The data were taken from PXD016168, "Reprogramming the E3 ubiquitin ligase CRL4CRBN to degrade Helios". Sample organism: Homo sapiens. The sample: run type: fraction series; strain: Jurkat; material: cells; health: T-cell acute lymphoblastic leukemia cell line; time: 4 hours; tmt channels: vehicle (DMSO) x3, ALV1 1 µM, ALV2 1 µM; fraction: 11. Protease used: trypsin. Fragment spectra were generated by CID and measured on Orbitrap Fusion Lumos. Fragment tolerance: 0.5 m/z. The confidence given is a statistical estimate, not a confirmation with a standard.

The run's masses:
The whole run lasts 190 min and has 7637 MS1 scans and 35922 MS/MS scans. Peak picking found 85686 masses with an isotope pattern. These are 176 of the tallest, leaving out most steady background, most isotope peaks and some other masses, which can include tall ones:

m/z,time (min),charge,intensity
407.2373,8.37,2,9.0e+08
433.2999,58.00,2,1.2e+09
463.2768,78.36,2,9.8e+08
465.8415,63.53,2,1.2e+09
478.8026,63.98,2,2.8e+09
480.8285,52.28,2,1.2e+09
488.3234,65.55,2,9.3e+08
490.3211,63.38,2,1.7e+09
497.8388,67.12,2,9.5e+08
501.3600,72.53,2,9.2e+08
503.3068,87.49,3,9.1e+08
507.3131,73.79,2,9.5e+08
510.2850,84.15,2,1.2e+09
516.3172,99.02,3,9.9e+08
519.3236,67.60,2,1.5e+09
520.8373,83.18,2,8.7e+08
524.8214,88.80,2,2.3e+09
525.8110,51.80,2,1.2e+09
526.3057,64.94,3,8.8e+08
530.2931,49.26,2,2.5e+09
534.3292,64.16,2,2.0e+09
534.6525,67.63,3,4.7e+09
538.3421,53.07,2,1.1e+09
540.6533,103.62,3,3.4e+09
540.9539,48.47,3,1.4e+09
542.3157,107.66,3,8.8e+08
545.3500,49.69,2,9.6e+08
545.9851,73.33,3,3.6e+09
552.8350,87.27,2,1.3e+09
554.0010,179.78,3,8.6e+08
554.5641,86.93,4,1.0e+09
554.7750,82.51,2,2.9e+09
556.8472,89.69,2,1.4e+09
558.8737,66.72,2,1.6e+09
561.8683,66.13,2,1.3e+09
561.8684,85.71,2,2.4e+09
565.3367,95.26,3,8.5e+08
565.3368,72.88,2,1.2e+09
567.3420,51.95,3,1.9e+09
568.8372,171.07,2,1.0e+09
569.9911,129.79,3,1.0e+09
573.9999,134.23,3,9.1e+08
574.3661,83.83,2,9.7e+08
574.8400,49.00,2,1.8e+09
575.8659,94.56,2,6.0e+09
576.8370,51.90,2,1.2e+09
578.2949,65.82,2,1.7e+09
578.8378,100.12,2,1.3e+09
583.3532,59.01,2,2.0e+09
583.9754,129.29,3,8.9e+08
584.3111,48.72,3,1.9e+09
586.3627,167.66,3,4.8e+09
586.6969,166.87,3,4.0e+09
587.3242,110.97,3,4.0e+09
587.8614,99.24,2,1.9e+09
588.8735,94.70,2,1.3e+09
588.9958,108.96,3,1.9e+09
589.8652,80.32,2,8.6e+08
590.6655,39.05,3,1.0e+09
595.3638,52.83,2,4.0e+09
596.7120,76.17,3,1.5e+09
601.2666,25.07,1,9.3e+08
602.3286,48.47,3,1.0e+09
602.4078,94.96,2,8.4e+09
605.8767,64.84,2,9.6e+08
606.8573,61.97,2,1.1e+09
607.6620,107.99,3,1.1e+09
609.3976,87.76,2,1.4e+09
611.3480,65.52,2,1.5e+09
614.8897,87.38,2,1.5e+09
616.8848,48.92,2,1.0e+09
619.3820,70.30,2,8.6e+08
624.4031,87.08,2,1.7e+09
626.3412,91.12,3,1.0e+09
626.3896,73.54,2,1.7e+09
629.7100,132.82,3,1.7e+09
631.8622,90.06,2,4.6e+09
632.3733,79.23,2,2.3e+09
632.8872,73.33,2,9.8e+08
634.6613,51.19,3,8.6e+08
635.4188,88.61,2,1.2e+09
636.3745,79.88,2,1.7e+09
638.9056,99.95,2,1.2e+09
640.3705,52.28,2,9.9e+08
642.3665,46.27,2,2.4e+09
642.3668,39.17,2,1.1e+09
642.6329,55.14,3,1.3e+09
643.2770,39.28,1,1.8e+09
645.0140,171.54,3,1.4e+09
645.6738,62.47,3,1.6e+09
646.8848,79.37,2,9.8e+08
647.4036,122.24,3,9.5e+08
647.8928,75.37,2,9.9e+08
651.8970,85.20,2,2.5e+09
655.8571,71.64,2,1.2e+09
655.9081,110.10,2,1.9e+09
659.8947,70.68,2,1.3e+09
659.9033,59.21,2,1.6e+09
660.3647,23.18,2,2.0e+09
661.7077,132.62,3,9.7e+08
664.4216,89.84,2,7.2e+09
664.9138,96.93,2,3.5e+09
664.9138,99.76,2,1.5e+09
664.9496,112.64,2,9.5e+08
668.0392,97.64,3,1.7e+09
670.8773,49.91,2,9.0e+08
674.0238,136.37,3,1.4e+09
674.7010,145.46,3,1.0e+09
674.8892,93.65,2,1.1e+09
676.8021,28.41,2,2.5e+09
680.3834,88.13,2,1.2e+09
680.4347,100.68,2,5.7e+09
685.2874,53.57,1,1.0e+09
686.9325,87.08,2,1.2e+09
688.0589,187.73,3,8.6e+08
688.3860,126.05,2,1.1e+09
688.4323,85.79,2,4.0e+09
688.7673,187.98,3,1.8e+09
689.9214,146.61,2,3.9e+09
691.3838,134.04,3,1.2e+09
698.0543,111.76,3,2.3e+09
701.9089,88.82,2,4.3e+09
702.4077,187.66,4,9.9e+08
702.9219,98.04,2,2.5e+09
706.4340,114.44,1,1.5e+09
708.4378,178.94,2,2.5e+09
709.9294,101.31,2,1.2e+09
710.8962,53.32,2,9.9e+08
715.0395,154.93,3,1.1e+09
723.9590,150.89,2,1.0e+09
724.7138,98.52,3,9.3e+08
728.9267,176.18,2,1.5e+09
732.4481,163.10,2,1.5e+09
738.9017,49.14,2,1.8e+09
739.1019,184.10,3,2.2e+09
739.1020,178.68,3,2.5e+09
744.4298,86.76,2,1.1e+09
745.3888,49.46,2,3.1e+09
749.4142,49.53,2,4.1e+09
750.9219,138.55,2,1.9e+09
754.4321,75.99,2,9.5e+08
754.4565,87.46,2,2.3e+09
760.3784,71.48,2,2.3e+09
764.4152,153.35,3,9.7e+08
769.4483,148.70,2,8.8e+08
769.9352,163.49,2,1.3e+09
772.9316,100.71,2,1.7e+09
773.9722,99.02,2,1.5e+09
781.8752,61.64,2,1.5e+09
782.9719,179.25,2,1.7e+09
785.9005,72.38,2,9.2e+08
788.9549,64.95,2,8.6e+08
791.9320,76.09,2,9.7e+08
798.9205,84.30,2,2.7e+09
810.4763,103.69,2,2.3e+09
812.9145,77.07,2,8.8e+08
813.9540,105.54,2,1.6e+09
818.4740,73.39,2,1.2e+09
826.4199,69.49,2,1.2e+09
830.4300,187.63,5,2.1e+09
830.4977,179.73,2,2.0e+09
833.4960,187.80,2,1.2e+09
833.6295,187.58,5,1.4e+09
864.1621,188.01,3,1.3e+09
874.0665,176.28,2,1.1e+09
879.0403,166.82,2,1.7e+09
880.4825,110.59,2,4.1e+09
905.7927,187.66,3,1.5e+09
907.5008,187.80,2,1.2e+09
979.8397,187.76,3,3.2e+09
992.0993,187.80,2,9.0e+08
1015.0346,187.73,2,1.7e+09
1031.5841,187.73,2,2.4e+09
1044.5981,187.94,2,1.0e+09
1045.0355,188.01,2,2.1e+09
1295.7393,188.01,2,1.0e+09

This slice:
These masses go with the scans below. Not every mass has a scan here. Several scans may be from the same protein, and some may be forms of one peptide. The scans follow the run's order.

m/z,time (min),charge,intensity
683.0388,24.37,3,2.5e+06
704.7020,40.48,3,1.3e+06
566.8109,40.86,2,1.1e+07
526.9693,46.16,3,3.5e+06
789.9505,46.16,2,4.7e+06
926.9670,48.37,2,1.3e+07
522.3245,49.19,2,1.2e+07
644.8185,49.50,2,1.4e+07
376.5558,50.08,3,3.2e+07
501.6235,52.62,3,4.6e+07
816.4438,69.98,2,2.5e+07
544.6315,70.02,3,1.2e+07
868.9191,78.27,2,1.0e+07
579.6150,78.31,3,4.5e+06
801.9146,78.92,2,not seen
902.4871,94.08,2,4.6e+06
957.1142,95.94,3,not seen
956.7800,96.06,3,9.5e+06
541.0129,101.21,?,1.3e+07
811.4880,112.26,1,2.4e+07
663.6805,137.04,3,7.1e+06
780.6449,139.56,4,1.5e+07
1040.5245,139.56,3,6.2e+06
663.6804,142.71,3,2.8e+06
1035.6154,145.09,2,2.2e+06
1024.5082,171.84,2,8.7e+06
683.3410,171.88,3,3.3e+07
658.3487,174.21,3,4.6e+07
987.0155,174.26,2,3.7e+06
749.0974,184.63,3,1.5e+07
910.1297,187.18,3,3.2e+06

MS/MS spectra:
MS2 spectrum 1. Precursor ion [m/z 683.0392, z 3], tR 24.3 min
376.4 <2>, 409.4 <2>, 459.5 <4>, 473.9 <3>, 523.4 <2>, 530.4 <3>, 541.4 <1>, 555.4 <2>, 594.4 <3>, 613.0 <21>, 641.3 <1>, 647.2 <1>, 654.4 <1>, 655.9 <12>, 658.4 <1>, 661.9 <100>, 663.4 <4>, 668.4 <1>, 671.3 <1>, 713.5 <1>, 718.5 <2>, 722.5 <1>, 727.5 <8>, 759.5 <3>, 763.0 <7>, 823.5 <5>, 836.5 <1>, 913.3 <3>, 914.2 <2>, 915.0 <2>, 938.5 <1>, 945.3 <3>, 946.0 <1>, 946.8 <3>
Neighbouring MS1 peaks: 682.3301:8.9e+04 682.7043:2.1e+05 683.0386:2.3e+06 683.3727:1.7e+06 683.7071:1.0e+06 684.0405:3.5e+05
Peptide: [+229.1629]-K[+229.1629]TEEYDTQAM[+15.9949]K[+229.1629]
ID confidence: 0.99
Assigned peaks:
594.4,y_3
823.5,y_5
946.8,b_4
473.9,b_4++
555.4,b_5++
613.0,b_6++
663.4,b_7++
727.5,b_8++
763.0,b_9++
718.5,b_8-H2O++

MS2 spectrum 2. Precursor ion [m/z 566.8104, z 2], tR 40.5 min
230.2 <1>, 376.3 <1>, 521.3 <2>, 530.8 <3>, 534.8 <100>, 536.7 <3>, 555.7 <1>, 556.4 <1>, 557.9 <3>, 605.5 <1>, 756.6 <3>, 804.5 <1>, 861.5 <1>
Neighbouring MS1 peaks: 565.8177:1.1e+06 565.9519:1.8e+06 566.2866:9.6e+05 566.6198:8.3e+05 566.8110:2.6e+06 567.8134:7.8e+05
Peptide: [+229.1629]-M[+15.9949]GWIQPR
ID confidence: 0.90
Assigned peaks:
756.6,y_6
861.5,b_5
557.9,p-H2O++

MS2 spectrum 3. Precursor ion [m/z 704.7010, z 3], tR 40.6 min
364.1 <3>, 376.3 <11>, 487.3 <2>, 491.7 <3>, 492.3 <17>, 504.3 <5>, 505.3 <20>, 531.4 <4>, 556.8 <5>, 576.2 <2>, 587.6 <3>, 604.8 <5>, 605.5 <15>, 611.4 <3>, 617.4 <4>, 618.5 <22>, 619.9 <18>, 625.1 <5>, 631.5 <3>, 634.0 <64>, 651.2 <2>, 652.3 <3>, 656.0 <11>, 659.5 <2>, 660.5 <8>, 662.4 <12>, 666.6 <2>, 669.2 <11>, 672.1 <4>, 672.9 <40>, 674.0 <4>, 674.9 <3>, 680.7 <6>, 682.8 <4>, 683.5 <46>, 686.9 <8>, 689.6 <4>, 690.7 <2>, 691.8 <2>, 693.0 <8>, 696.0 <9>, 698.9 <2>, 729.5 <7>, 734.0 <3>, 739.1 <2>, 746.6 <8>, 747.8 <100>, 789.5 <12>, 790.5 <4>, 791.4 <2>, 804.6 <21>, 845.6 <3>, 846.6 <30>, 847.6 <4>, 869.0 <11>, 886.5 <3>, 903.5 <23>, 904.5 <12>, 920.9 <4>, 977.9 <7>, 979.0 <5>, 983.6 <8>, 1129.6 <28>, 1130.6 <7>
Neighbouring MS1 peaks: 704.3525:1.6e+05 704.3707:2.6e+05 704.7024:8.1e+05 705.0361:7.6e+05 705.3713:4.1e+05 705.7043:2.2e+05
Peptide: [+229.1629]-TAEEENPEHVEIQ[+0.9840]K[+229.1629]
ID confidence: 0.98
Assigned peaks:
376.3,y_1
505.3,y_2
618.5,y_3
846.6,y_5
983.6,y_6
605.5,y_8++
662.4,y_9++
531.4,b_3
660.5,b_4
789.5,b_5
903.5,b_6
1129.6,b_8
634.0,b_9++
683.5,b_10++
804.6,b_12++
869.0,b_13++
729.5,y_4-H2O
886.5,b_6-NH3
747.8,b_11++ or y_4
790.5,b_5 iso1
847.6,y_5 iso1
904.5,b_6 iso1
1130.6,b_8 iso1

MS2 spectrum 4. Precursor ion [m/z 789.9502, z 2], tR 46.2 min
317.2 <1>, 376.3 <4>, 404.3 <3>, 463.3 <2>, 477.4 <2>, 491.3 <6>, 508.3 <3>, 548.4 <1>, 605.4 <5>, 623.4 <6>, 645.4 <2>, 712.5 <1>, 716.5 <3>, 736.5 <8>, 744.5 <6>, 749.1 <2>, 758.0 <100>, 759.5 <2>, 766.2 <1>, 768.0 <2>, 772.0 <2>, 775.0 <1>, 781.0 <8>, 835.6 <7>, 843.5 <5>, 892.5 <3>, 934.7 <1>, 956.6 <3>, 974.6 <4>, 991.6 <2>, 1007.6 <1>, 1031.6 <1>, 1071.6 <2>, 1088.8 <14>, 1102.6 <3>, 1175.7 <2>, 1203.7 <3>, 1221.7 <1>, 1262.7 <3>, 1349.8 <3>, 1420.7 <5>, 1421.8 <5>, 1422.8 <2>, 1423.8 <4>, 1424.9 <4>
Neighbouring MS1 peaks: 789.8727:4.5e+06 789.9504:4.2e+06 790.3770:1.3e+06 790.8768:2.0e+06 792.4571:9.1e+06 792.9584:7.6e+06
Peptide: [+229.1629]-SSSPGVVMGATK[+229.1629]
ID confidence: 0.99
Assigned peaks:
477.4,y_2
548.4,y_3
605.4,y_4
736.5,y_5
835.6,y_6
1088.8,y_9
1262.7,y_11
317.2,b_1
404.3,b_2
491.3,b_3
645.4,b_5
744.5,b_6
843.5,b_7
1031.6,b_9
1102.6,b_10
1203.7,b_11
956.6,b_8-H2O
463.3,a_3
716.5,a_6
781.0,p-H2O++

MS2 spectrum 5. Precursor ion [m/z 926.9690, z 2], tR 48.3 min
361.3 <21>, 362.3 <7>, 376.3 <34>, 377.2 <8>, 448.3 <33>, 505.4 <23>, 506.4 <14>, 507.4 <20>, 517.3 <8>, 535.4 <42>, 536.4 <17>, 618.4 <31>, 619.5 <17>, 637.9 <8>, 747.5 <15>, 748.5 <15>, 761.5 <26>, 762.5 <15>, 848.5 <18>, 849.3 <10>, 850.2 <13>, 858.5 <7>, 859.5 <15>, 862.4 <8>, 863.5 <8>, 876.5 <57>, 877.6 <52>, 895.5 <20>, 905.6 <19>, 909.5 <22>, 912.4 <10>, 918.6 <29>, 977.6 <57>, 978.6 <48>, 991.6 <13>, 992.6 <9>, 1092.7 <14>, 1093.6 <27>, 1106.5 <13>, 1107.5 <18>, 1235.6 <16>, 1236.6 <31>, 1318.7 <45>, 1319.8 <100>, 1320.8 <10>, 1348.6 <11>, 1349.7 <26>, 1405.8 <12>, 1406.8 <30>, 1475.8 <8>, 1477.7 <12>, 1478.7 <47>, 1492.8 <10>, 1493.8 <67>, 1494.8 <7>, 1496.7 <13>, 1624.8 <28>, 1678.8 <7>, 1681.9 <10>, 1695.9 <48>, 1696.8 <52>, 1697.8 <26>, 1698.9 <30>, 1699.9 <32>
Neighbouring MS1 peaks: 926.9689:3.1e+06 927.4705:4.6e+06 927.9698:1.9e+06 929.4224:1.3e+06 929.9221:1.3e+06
Peptide: [+229.1629]-MSSPETDEEIEK[+229.1629]
ID confidence: 0.99
Assigned peaks:
376.3,y_1
505.4,y_2
618.4,y_3
747.5,y_4
876.5,y_5
991.6,y_6
1092.7,y_7
1318.7,y_9
1405.8,y_10
1492.8,y_11
361.3,b_1
448.3,b_2
535.4,b_3
761.5,b_5
862.4,b_6
977.6,b_7
1106.5,b_8
1235.6,b_9
1348.6,b_10
1477.7,b_11
858.5,y_5-H2O
859.5,y_5-NH3
1475.8,y_11-NH3
517.3,b_3-H2O
507.4,a_3
362.3,b_1 iso1
377.2,y_1 iso1
536.4,b_3 iso1
762.5,b_5 iso1
992.6,y_6 iso1

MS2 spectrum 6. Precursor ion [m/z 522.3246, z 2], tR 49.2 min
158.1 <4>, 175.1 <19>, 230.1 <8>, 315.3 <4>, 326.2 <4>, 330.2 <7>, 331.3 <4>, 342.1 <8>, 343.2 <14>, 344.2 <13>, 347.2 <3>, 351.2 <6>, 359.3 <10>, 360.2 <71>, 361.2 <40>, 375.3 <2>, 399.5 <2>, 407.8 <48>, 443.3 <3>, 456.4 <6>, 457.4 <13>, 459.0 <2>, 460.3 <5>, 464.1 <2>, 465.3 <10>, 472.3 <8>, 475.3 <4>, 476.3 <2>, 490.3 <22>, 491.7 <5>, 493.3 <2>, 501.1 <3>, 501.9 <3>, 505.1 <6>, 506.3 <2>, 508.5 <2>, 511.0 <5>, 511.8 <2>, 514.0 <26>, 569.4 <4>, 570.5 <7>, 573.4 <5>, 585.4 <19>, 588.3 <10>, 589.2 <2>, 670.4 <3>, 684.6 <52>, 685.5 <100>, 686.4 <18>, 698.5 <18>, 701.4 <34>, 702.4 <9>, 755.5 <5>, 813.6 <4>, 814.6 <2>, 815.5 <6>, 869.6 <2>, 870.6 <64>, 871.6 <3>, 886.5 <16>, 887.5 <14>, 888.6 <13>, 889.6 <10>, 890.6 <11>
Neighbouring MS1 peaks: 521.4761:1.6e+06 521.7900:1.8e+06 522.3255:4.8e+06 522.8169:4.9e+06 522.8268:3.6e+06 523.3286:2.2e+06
Peptide: [+229.1629]-LLIDQGR
ID confidence: 0.90
Assigned peaks:
175.1,y_1
360.2,y_3
475.3,y_4
588.3,y_5
701.4,y_6
351.2,y_6++
456.4,b_2
569.4,b_3
684.6,b_4
869.6,b_6
158.1,y_1-NH3
315.3,a_1
342.1,y_3-H2O or y_6-H2O++
343.2,b_1 or y_3-NH3
589.2,y_5 iso1
702.4,y_6 iso1

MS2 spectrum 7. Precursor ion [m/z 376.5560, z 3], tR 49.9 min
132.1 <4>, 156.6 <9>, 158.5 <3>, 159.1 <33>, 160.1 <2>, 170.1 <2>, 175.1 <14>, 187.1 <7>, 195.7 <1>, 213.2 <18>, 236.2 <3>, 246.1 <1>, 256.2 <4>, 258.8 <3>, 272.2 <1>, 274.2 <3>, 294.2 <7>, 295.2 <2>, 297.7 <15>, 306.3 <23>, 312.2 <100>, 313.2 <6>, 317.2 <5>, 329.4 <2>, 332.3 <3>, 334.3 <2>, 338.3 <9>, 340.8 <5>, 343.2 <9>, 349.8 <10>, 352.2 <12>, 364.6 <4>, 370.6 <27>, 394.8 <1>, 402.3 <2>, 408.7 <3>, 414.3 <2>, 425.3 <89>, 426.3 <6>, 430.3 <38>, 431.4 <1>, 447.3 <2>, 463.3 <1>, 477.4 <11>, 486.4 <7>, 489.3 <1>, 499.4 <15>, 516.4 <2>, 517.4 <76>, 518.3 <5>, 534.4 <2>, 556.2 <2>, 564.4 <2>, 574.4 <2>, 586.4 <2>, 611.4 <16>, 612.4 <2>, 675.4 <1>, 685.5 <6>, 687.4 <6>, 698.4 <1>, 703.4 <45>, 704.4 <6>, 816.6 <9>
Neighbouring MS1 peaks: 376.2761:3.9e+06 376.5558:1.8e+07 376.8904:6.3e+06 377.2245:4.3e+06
Peptide: [+229.1629]-SLSWLHR
ID confidence: 0.99
Assigned peaks:
175.1,y_1
312.2,y_2
156.6,y_2++
425.3,y_3
213.2,y_3++
611.4,y_4
306.3,y_4++
698.4,y_5
349.8,y_5++
317.2,b_1
430.3,b_2
517.4,b_3
703.4,b_4
352.2,b_4++
816.6,b_5
477.4,b_6++
294.2,y_2-H2O
340.8,y_5-H2O++
499.4,b_3-H2O
685.5,b_4-H2O
343.2,b_4-H2O++
370.6,p-H2O+++
159.1,immonium W
426.3,y_3 iso1
431.4,b_2 iso1
518.3,b_3 iso1
612.4,y_4 iso1
704.4,b_4 iso1

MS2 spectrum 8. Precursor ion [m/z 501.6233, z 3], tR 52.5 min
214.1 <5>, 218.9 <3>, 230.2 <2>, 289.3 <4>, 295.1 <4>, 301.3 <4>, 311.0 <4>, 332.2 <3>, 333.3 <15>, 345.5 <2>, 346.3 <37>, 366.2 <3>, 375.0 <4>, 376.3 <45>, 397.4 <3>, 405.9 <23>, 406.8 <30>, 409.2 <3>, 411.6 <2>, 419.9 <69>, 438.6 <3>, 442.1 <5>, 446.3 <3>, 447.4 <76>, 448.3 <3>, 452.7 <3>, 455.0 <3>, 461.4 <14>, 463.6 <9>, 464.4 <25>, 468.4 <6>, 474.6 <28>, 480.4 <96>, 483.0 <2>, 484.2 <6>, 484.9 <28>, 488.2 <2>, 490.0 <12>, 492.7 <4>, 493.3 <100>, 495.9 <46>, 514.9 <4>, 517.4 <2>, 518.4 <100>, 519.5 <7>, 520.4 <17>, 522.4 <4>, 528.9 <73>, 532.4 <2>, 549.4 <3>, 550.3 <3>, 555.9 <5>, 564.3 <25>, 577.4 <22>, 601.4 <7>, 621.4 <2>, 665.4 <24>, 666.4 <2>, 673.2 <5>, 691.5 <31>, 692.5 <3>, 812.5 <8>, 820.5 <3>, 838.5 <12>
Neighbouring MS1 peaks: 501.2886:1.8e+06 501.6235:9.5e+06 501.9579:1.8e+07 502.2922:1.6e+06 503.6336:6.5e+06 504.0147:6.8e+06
Peptide: [+229.1629]-PHINFM[+15.9949]AAK[+229.1629]
ID confidence: 0.99
Assigned peaks:
376.3,y_1
447.4,y_2
518.4,y_3
665.4,y_4
333.3,y_4++
812.5,y_5
406.8,y_5++
463.6,y_6++
464.4,b_2
577.4,b_3
691.5,b_4
346.3,b_4++
838.5,b_5
419.9,b_5++
493.3,b_6++
528.9,b_7++
564.3,b_8++
446.3,b_2-H2O
820.5,b_5-H2O
549.4,a_3
495.9,p-H2O+++
448.3,y_2 iso1
519.5,y_3 iso1
666.4,y_4 iso1
692.5,b_4 iso1

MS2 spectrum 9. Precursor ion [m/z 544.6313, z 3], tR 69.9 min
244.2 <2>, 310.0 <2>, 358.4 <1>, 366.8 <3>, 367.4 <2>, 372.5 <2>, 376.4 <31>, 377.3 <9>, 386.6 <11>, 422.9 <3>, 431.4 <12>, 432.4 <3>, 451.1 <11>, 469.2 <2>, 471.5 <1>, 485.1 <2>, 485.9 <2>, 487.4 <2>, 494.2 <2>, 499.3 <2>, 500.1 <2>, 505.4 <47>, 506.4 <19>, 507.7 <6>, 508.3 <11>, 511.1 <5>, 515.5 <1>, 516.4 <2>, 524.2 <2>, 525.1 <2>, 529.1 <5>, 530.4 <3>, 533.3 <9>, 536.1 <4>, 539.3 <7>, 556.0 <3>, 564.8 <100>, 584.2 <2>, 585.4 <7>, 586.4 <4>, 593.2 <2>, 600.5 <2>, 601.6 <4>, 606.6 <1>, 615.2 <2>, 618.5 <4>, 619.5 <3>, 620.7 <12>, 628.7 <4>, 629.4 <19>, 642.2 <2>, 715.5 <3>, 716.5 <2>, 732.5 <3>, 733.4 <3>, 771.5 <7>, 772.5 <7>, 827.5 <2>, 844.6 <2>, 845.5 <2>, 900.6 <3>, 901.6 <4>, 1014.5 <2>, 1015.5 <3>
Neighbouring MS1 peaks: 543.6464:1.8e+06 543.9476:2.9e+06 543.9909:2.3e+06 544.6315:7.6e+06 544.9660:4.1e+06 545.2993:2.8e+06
Peptide: [+229.1629]-SNPGWENLEK[+229.1629]
ID confidence: 0.99
Assigned peaks:
376.4,y_1
505.4,y_2
618.5,y_3
732.5,y_4
366.8,y_4++
585.4,b_4
771.5,b_5
386.6,b_5++
900.6,b_6
451.1,b_6++
1014.5,b_7
564.8,b_8++
715.5,y_4-NH3
431.4,b_2 or y_5++
377.3,y_1 iso1
506.4,y_2 iso1
586.4,b_4 iso1

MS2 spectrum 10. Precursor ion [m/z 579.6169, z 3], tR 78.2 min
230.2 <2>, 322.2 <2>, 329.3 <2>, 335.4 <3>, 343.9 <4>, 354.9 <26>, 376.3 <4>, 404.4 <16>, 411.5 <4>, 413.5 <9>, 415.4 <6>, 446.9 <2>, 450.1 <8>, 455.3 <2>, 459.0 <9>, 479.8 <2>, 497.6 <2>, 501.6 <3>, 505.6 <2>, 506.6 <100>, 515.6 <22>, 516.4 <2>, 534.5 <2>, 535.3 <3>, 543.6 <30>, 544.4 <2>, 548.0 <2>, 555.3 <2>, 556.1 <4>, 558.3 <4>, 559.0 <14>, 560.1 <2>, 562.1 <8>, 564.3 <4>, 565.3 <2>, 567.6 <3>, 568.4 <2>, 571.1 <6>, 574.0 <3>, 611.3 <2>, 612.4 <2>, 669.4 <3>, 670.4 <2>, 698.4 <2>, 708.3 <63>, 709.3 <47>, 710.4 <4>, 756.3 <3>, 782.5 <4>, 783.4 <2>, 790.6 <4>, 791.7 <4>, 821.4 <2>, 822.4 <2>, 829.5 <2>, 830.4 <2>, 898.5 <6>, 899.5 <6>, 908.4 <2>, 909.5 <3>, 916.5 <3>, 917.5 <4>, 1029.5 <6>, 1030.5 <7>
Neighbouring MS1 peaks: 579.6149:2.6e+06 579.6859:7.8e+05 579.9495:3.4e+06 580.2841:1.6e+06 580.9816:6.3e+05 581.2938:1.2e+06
Peptide: [+229.1629]-VPEGGC[+57.0215]SLPC[+57.0215]EFR
ID confidence: 0.99
Assigned peaks:
322.2,y_2
611.3,y_4
708.3,y_5
354.9,y_5++
821.4,y_6
908.4,y_7
555.3,b_3
669.4,b_5
829.5,b_6
916.5,b_7
459.0,b_7++
1029.5,b_8
515.6,b_8++
450.1,b_7-H2O++
506.6,b_8-H2O++

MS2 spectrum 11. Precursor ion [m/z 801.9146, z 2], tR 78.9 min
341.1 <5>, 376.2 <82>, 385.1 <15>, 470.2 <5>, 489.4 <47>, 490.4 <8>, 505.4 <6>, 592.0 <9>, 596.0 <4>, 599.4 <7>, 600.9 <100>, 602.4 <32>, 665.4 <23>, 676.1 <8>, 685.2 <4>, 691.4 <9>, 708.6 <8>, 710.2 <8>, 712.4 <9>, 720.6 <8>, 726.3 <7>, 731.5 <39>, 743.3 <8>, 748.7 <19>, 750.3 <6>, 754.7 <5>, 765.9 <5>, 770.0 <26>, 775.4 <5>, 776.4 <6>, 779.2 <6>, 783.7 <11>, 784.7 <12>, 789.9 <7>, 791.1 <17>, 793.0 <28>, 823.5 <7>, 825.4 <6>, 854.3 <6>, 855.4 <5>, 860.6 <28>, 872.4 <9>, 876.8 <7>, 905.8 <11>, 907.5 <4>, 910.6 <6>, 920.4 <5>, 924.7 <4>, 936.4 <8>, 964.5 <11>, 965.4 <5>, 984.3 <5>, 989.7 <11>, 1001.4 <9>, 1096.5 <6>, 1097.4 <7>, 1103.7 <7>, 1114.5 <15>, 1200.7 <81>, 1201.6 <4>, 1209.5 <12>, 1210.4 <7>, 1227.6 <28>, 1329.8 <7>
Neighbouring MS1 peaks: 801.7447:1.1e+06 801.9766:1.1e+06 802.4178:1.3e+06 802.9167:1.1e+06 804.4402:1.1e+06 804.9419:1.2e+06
Peptide: WSEPNEEELIK[+229.1629]
ID confidence: 0.99
Assigned peaks:
376.2,y_1
489.4,y_2
602.4,y_3
731.5,y_4
860.6,y_5
989.7,y_6
1103.7,y_7
1200.7,y_8
600.9,y_8++
1329.8,y_9
665.4,y_9++
743.3,b_6
872.4,b_7
1001.4,b_8
1114.5,b_9
1227.6,b_10
592.0,y_8-H2O++
385.1,b_3-H2O
726.3,b_6-NH3
854.3,b_7-H2O
984.3,b_8-NH3
1096.5,b_9-H2O
1097.4,b_9-NH3
1209.5,b_10-H2O
793.0,p-H2O++
490.4,y_2 iso1
1201.6,y_8 iso1
1210.4,b_10-H2O iso1

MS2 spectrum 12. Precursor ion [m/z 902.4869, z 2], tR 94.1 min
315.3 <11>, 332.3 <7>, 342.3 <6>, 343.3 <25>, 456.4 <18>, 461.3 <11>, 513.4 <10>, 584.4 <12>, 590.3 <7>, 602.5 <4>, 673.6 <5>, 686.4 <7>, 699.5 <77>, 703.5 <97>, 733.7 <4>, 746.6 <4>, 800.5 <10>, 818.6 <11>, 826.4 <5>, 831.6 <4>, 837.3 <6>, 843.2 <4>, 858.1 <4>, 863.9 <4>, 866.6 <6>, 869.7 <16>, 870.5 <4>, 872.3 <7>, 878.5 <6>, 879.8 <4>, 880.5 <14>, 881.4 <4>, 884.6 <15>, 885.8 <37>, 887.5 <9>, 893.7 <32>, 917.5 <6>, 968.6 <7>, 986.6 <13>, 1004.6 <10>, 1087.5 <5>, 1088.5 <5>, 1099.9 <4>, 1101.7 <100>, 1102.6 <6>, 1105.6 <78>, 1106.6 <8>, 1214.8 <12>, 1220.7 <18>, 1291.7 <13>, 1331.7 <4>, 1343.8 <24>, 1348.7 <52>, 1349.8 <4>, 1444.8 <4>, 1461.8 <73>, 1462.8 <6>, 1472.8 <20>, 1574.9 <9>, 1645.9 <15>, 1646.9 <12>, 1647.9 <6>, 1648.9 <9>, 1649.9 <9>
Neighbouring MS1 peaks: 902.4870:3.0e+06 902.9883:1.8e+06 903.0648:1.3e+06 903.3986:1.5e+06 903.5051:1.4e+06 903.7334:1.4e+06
Peptide: no confident match

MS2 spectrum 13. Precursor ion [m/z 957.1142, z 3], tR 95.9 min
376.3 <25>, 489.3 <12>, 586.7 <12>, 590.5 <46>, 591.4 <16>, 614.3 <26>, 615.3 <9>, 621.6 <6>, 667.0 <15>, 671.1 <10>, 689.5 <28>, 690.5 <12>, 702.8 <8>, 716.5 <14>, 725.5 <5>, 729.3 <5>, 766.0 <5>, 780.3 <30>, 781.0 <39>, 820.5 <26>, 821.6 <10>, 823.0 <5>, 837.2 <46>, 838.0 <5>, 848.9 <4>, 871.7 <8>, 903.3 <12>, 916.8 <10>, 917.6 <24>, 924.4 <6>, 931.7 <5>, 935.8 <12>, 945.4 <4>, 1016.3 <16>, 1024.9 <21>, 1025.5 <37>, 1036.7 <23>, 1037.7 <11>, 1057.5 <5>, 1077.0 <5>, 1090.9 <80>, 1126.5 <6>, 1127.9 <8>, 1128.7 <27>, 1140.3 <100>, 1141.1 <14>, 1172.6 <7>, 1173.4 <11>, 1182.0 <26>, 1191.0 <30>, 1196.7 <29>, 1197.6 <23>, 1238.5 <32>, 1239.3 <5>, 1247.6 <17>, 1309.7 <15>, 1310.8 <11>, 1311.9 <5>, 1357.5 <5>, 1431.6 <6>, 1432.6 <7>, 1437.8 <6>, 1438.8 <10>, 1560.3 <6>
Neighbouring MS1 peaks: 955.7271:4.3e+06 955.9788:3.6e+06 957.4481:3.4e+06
Peptide: [+229.1629]-C[+57.0215]SHPC[+57.0215]GEDC[+57.0215]VQLC[+57.0215]SEMVTIK[+229.1629] with an M+1 precursor
ID confidence: 0.98
Assigned peaks:
376.3,y_1
489.3,y_2
590.5,y_3
689.5,y_4
820.5,y_5
1036.7,y_7
1196.7,y_8
1309.7,y_9
1437.8,y_10
848.9,y_12++
1127.9,y_17++
614.3,b_3
1057.5,b_7
1172.6,b_8
586.7,b_8++
667.0,b_9++
1431.6,b_10
716.5,b_10++
780.3,b_11++
837.2,b_12++
916.8,b_13++
1024.9,b_15++
1090.9,b_16++
1140.3,b_17++
1191.0,b_18++
931.7,y_6-H2O
1182.0,b_18-NH3++ or b_18-H2O++
1238.5,b_19-H2O++ or b_19-NH3++
591.4,y_3 iso1
615.3,b_3 iso1
690.5,y_4 iso1
821.6,y_5 iso1
1037.7,y_7 iso1
1197.6,y_8 iso1
1310.8,y_9 iso1

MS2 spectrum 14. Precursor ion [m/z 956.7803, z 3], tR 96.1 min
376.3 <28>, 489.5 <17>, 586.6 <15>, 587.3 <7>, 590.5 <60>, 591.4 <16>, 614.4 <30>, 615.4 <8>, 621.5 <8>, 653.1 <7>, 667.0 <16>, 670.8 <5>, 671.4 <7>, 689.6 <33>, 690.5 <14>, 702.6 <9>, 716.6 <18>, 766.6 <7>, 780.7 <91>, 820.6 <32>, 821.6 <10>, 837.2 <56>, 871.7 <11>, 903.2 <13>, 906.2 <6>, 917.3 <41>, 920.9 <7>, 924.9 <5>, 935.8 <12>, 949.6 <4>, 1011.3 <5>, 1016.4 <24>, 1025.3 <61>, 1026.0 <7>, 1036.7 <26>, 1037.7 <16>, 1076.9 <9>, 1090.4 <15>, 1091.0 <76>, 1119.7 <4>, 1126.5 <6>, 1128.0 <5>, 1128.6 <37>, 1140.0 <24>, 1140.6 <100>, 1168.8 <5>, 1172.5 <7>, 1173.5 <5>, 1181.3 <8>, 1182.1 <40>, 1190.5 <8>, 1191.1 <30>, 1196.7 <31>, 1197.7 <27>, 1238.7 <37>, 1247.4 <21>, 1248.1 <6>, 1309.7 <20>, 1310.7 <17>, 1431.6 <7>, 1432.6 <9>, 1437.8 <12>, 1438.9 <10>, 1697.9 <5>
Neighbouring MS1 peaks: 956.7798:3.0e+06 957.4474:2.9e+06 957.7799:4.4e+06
Peptide: [+229.1629]-C[+57.0215]SHPC[+57.0215]GEDC[+57.0215]VQLC[+57.0215]SEMVTIK[+229.1629]
ID confidence: 0.99
Assigned peaks:
376.3,y_1
489.5,y_2
590.5,y_3
689.6,y_4
820.6,y_5
949.6,y_6
1036.7,y_7
1196.7,y_8
1309.7,y_9
1437.8,y_10
1128.0,y_17++
614.4,b_3
1172.5,b_8
667.0,b_9++
1431.6,b_10
716.6,b_10++
780.7,b_11++
837.2,b_12++
917.3,b_13++
1025.3,b_15++
1090.4,b_16++
1140.0,b_17++
1190.5,b_18++
1247.4,b_19++
591.4,y_3 iso1
615.4,b_3 iso1
690.5,y_4 iso1
821.6,y_5 iso1
1037.7,y_7 iso1
1173.5,b_8 iso1
1197.7,y_8 iso1
1310.7,y_9 iso1
1438.9,y_10 iso1

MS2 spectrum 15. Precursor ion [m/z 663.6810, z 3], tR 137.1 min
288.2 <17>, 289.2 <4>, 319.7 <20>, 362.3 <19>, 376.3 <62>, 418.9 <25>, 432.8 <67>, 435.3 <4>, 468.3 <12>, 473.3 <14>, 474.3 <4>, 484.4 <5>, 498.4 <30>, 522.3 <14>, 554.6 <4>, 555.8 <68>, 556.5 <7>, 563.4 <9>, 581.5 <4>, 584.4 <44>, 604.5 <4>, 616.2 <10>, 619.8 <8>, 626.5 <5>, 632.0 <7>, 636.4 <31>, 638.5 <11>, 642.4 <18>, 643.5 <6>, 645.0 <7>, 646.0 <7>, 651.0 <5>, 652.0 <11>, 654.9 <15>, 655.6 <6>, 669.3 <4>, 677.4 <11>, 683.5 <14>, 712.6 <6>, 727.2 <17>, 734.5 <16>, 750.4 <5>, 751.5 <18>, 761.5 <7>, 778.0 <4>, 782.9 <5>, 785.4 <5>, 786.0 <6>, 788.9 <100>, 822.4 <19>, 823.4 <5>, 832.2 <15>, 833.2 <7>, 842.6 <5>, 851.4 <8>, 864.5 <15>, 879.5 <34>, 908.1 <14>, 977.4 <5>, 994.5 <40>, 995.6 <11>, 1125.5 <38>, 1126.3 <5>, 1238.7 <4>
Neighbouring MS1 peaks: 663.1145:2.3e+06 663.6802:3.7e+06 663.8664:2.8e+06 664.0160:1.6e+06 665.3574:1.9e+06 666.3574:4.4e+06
Peptide: [+229.1629]-THLGLIMDGWNSM[+15.9949]IR
ID confidence: 0.99
Assigned peaks:
288.2,y_2
435.3,y_3
522.3,y_4
636.4,y_5
822.4,y_6
879.5,y_7
994.5,y_8
1125.5,y_9
1238.7,y_10
619.8,y_10++
761.5,y_13++
468.3,b_2
581.5,b_3
638.5,b_4
319.7,b_4++
751.5,b_5
376.3,b_5++
864.5,b_6
432.8,b_6++
498.4,b_7++
555.8,b_8++
584.4,b_9++
677.4,b_10++
734.5,b_11++
778.0,b_12++
851.4,b_13++
908.1,b_14++
977.4,y_8-NH3
842.6,b_13-H2O++
563.4,y_9++ or b_3-H2O
823.4,y_6 iso1

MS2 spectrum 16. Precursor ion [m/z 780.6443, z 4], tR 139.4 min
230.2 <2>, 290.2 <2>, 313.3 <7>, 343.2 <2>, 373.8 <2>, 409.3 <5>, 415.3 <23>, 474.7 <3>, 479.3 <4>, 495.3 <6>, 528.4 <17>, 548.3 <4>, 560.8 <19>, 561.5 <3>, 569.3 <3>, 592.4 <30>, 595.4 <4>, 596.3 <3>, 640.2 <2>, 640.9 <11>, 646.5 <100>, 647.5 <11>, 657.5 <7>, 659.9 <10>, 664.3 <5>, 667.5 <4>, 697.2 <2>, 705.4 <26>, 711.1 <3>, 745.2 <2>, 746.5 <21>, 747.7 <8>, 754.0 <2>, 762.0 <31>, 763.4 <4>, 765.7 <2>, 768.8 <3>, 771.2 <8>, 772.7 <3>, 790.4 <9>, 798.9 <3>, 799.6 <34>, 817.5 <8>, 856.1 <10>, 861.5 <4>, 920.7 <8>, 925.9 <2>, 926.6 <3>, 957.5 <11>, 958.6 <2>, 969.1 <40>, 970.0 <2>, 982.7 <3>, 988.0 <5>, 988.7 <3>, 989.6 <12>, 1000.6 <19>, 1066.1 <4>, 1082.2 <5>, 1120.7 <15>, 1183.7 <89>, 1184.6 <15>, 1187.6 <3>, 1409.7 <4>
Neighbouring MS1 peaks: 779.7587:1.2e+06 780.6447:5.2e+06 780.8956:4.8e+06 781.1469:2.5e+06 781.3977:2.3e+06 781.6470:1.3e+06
Peptide: [+229.1629]-GNFVVDQMC[+57.0215]EIGK[+229.1629]PEPLNEEEAR
ID confidence: 0.99
Assigned peaks:
957.5,y_8
479.3,y_8++
1183.7,y_10
592.4,y_10++
771.2,y_11++
799.6,y_12++
856.1,y_13++
920.7,y_14++
1000.6,y_15++
1066.1,y_16++
548.3,b_3
746.5,b_5
861.5,b_6
989.6,b_7
1120.7,b_8
640.9,b_9++
1409.7,b_10
762.0,b_11++
790.4,b_12++
969.1,b_13++
1082.2,b_15++
705.4,b_10++ or y_16-H2O+++
747.7,b_5 iso1
958.6,y_8 iso1
1184.6,y_10 iso1

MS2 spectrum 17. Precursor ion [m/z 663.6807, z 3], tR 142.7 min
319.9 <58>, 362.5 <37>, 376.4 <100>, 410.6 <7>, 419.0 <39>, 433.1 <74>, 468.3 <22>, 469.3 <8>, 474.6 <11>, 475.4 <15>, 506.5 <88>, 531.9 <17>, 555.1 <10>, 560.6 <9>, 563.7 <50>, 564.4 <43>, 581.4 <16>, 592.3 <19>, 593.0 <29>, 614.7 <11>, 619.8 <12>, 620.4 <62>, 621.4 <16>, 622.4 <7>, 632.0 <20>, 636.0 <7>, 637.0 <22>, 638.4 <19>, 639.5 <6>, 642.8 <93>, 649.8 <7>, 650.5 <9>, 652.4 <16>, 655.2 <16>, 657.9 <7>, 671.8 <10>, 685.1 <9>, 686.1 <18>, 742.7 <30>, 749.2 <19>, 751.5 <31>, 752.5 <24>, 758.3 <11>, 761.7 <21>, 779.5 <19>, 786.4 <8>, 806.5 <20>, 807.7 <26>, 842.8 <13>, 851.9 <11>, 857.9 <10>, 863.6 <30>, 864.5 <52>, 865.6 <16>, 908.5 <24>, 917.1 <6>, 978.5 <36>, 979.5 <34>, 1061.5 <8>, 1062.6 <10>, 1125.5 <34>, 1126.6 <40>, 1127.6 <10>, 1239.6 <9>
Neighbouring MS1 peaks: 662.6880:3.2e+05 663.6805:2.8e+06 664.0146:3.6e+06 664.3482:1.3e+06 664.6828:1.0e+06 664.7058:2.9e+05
The same precursor as scan 15, but 6 min later. A modification may sit on another residue here, which would move the fragments between the two sites. Shared peaks include scan 15's b_5, b_5++, b_6, b_6++, b_13++, y_9, y_10++ and y_13++.
Peptide: [+229.1629]-THLGLIM[+15.9949]DGWNSMIR
ID confidence: 0.99
Assigned peaks:
419.0,y_3
620.4,y_5
806.5,y_6
863.6,y_7
978.5,y_8
1125.5,y_9
619.8,y_10++
761.7,y_13++
468.3,b_2
581.4,b_3
638.4,b_4
319.9,b_4++
751.5,b_5
376.4,b_5++
864.5,b_6
433.1,b_6++
1126.6,b_8
592.3,b_9++
742.7,b_11++
851.9,b_13++
506.5,b_7++ or y_4
555.1,b_8-H2O++ or y_9-NH3++
563.7,y_9++ or b_8++
657.9,p-H2O+++
469.3,b_2 iso1
621.4,y_5 iso1
639.5,b_4 iso1
865.6,b_6 iso1
1127.6,b_8 iso1

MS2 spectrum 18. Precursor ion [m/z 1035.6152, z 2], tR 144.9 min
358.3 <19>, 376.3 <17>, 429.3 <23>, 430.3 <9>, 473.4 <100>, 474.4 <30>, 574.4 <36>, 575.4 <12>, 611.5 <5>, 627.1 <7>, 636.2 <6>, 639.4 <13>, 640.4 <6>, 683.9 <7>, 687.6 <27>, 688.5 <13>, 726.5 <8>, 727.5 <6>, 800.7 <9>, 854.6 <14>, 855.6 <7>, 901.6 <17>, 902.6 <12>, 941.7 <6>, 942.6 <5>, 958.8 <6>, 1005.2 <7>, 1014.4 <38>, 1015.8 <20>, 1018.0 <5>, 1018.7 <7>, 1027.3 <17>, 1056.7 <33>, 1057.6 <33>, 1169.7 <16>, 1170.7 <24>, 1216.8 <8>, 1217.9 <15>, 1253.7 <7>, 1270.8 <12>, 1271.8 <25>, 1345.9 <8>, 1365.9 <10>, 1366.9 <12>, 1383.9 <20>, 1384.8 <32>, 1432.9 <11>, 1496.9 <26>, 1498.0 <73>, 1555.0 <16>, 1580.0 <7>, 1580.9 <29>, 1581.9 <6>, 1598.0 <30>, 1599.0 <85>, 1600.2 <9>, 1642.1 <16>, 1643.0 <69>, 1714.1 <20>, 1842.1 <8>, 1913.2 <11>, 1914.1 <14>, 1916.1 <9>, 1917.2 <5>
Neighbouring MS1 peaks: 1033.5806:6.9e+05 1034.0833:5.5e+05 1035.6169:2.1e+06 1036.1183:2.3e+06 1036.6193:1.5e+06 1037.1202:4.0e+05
Peptide: [+229.1629]-QAPLSQSDITILTPK[+229.1629]
ID confidence: 0.99
Assigned peaks:
376.3,y_1
473.4,y_2
574.4,y_3
687.6,y_4
800.7,y_5
901.6,y_6
1216.8,y_9
1642.1,y_13
358.3,b_1
429.3,b_2
639.4,b_4
726.5,b_5
854.6,b_6
941.7,b_7
1056.7,b_8
1169.7,b_9
1270.8,b_10
1383.9,b_11
1496.9,b_12
1598.0,b_13
1253.7,b_10-NH3
1365.9,b_11-H2O
1366.9,b_11-NH3
1580.0,b_13-H2O
1580.9,b_13-NH3
611.5,a_4
430.3,b_2 iso1
474.4,y_2 iso1
575.4,y_3 iso1
640.4,b_4 iso1
688.5,y_4 iso1
855.6,b_6 iso1
902.6,y_6 iso1
1581.9,b_13-NH3 iso1

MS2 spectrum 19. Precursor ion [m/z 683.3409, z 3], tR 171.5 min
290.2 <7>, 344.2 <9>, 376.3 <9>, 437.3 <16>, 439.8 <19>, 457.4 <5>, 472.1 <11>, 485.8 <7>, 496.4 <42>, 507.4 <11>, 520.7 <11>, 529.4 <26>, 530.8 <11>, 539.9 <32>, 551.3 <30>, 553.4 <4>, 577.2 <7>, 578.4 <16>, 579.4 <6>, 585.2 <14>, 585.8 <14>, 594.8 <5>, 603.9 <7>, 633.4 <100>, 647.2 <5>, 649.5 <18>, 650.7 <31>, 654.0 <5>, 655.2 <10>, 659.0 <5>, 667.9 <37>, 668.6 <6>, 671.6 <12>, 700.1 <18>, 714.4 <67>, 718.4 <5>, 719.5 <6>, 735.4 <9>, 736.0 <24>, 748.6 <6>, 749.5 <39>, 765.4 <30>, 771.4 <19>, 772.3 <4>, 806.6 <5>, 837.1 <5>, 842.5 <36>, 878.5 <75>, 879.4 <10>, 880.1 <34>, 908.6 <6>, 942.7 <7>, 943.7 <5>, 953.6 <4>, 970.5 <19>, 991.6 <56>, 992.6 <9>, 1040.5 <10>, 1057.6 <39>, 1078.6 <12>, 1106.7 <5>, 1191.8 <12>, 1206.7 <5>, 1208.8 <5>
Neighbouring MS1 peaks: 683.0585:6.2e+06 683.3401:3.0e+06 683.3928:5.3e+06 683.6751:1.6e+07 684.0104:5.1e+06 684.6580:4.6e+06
Peptide: [+229.1629]-YWGEIISQQYNFDR
ID confidence: 0.99
Assigned peaks:
290.2,y_2
437.3,y_3
551.3,y_4
714.4,y_5
842.5,y_6
970.5,y_7
485.8,y_7++
1057.6,y_8
529.4,y_8++
585.8,y_9++
735.4,y_12++
579.4,b_2
765.4,b_4
878.5,b_5
439.8,b_5++
991.6,b_6
496.4,b_6++
1078.6,b_7
539.9,b_7++
1206.7,b_8
603.9,b_8++
667.9,b_9++
749.5,b_10++
806.6,b_11++
880.1,b_12++
953.6,y_7-NH3
1040.5,y_8-NH3
633.4,y_10-H2O++
530.8,b_7-H2O++
659.0,b_9-H2O++
879.4,b_5 iso1
992.6,b_6 iso1

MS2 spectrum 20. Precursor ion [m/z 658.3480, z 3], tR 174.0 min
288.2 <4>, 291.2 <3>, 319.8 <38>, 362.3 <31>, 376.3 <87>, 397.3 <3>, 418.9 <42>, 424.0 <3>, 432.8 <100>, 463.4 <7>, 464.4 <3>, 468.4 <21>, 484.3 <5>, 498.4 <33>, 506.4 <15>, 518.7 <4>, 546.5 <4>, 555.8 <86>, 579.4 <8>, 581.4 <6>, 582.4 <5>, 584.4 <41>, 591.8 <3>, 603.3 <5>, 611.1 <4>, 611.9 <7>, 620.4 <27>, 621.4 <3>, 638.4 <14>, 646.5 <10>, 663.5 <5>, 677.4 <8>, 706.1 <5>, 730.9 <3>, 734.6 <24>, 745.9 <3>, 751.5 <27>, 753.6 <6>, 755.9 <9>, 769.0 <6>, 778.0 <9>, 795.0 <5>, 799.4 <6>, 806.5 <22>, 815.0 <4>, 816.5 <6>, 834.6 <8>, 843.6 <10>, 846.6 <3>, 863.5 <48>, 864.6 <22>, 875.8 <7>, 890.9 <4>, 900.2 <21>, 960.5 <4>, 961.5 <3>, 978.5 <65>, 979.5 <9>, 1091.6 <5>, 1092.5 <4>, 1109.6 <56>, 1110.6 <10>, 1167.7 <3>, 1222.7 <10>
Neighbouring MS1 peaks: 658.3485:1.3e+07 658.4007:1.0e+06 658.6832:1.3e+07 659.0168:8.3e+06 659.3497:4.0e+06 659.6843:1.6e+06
Relative to scan 17, this peptide measures about 16.00 Da lighter. Recurring here: scan 17's b_4, b_4++, b_5, b_5++, y_5, y_6, y_7 and y_8. Shifted by that mass, divided by the ion's charge: scan 17's b_9++ to 584.4, b_11++ to 734.6, b_13++ to 843.6, y_9 to 1109.6, y_10++ to 611.9.
Peptide: [+229.1629]-THLGLIMDGWNSMIR
ID confidence: 0.99
Assigned peaks:
288.2,y_2
506.4,y_4
620.4,y_5
806.5,y_6
863.5,y_7
978.5,y_8
1109.6,y_9
1222.7,y_10
611.9,y_10++
753.6,y_13++
468.4,b_2
581.4,b_3
638.4,b_4
319.8,b_4++
751.5,b_5
376.3,b_5++
498.4,b_7++
1167.7,b_9
584.4,b_9++
677.4,b_10++
734.6,b_11++
778.0,b_12++
843.6,b_13++
900.2,b_14++
960.5,y_8-H2O
1091.6,y_9-H2O
621.4,y_5 iso1
979.5,y_8 iso1
1110.6,y_9 iso1

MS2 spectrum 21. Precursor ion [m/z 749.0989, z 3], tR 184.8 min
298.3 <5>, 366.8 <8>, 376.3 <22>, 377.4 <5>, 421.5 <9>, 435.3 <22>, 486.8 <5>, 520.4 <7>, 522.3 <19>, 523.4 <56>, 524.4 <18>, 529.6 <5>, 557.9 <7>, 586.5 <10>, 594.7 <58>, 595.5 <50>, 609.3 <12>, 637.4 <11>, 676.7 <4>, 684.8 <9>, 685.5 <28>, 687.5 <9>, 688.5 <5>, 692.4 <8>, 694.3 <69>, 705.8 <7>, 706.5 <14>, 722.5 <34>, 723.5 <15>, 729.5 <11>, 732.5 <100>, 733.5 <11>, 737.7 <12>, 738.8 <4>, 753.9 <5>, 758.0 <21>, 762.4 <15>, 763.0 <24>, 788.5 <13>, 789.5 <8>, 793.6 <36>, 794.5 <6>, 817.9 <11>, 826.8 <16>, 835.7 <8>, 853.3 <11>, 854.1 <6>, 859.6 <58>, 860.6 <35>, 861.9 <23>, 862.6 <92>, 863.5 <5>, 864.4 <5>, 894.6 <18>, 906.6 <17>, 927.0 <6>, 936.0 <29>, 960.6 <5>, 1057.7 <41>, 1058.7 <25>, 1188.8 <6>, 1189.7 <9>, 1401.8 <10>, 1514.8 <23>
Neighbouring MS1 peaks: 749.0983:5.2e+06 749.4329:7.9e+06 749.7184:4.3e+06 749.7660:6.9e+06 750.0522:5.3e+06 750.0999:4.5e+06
Peptide: [+229.1629]-MLNVTAPTPQQLQAFK[+229.1629]
ID confidence: 0.99
Assigned peaks:
376.3,y_1
523.4,y_2
722.5,y_4
1188.8,y_8
594.7,y_8++
694.3,y_10++
729.5,y_11++
687.5,b_4
788.5,b_5
859.6,b_6
1057.7,b_8
529.6,b_8++
762.4,b_12++
826.8,b_13++
861.9,b_14++
520.4,b_8-H2O++
853.3,b_14-H2O++
377.4,y_1 iso1
524.4,y_2 iso1
688.5,b_4 iso1
723.5,y_4 iso1
789.5,b_5 iso1
860.6,b_6 iso1
1058.7,b_8 iso1

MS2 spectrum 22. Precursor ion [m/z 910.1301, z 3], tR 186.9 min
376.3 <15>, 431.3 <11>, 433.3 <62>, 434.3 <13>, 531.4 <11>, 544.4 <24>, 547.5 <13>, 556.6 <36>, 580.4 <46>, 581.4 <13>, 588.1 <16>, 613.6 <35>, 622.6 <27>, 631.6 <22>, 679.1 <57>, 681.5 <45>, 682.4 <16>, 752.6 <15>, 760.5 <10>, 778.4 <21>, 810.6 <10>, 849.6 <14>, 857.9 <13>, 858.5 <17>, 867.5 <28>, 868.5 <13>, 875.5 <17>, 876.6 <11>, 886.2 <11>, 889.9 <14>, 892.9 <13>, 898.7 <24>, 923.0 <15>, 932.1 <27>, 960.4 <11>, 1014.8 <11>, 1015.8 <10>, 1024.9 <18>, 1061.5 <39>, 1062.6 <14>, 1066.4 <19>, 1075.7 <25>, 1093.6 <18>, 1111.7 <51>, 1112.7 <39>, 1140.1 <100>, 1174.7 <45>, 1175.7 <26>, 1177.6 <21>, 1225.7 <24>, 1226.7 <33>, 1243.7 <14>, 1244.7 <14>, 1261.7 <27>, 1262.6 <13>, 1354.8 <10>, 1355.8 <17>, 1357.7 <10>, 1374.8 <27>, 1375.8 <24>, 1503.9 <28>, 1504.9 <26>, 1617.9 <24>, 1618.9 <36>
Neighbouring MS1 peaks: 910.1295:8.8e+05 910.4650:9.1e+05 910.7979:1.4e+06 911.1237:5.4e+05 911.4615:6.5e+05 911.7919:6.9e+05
Peptide: [+229.1629]-GTGVSEDGELSIENPFGETFGK[+229.1629]
ID confidence: 0.99
Assigned peaks:
376.3,y_1
433.3,y_2
580.4,y_3
681.5,y_4
810.6,y_5
867.5,y_6
1111.7,y_8
556.6,y_8++
1225.7,y_9
613.6,y_9++
1354.8,y_10
778.4,y_12++
544.4,b_4
760.5,b_6
875.5,b_7
1061.5,b_9
531.4,b_9++
1174.7,b_10
1261.7,b_11
631.6,b_11++
1374.8,b_12
1503.9,b_13
752.6,b_13++
1617.9,b_14
857.9,b_15++
1024.9,b_18++
1243.7,b_11-H2O
679.1,b_12-H2O++
434.3,y_2 iso1
581.4,y_3 iso1
682.4,y_4 iso1
868.5,y_6 iso1
876.6,b_7 iso1
1062.6,b_9 iso1
1112.7,y_8 iso1
1175.7,b_10 iso1
1262.6,b_11 iso1
1375.8,b_12 iso1
1504.9,b_13 iso1

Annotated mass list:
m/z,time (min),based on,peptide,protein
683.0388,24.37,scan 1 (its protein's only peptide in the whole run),[+229.1629]-K[+229.1629]TEEYDTQAM[+15.9949]K[+229.1629],CLPTM1L (rests on one peptide)
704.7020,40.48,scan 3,[+229.1629]-TAEEENPEHVEIQ[+0.9840]K[+229.1629],MPHOSPH10
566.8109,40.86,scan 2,[+229.1629]-M[+15.9949]GWIQPR,BOP1
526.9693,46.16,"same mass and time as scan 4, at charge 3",[+229.1629]-SSSPGVVMGATK[+229.1629],AP4B1
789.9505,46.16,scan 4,[+229.1629]-SSSPGVVMGATK[+229.1629],AP4B1
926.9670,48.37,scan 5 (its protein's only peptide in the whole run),[+229.1629]-MSSPETDEEIEK[+229.1629],ABRAXAS1 (rests on one peptide)
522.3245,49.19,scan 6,[+229.1629]-LLIDQGR,TRMT13
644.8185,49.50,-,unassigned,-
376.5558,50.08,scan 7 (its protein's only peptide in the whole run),[+229.1629]-SLSWLHR,GEMIN4 (rests on one peptide)
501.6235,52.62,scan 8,[+229.1629]-PHINFM[+15.9949]AAK[+229.1629],IDE
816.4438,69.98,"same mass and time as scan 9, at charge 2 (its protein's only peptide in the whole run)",[+229.1629]-SNPGWENLEK[+229.1629],PNKP (rests on one peptide)
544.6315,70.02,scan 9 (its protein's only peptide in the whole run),[+229.1629]-SNPGWENLEK[+229.1629],PNKP (rests on one peptide)
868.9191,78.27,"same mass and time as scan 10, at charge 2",[+229.1629]-VPEGGC[+57.0215]SLPC[+57.0215]EFR,ZNFX1
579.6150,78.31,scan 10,[+229.1629]-VPEGGC[+57.0215]SLPC[+57.0215]EFR,ZNFX1
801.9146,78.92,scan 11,WSEPNEEELIK[+229.1629],FEN1
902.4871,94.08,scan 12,unassigned,-
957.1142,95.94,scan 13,[+229.1629]-C[+57.0215]SHPC[+57.0215]GEDC[+57.0215]VQLC[+57.0215]SEMVTIK[+229.1629] with an M+1 precursor,ZNFX1
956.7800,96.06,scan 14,[+229.1629]-C[+57.0215]SHPC[+57.0215]GEDC[+57.0215]VQLC[+57.0215]SEMVTIK[+229.1629],ZNFX1
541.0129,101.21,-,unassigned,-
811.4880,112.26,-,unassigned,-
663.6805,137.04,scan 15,[+229.1629]-THLGLIMDGWNSM[+15.9949]IR,SACM1L
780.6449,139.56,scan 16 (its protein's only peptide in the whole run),[+229.1629]-GNFVVDQMC[+57.0215]EIGK[+229.1629]PEPLNEEEAR,USP1 (rests on one peptide)
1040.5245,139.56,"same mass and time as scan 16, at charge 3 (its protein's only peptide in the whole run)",[+229.1629]-GNFVVDQMC[+57.0215]EIGK[+229.1629]PEPLNEEEAR,USP1 (rests on one peptide)
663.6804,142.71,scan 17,[+229.1629]-THLGLIM[+15.9949]DGWNSMIR,SACM1L
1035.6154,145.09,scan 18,[+229.1629]-QAPLSQSDITILTPK[+229.1629],CUX1
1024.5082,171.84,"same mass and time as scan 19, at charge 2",[+229.1629]-YWGEIISQQYNFDR,IDE
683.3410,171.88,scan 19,[+229.1629]-YWGEIISQQYNFDR,IDE
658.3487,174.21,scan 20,[+229.1629]-THLGLIMDGWNSMIR,SACM1L
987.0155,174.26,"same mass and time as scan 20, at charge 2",[+229.1629]-THLGLIMDGWNSMIR,SACM1L
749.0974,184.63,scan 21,[+229.1629]-MLNVTAPTPQQLQAFK[+229.1629],BRAF
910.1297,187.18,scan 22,[+229.1629]-GTGVSEDGELSIENPFGETFGK[+229.1629],LEMD3

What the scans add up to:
- Scans 8 and 19: 2 peptides of Insulin-degrading enzyme (IDE, P14735). These scans cover residues 907-920 and 1010-1018 of its 1019 residues.
- Scans 10, 13 and 14: 2 peptides of NFX1-type zinc finger-containing protein 1 (ZNFX1, Q9P2E3). These scans cover residues 1283-1295 and 1386-1405 of its 1918 residues.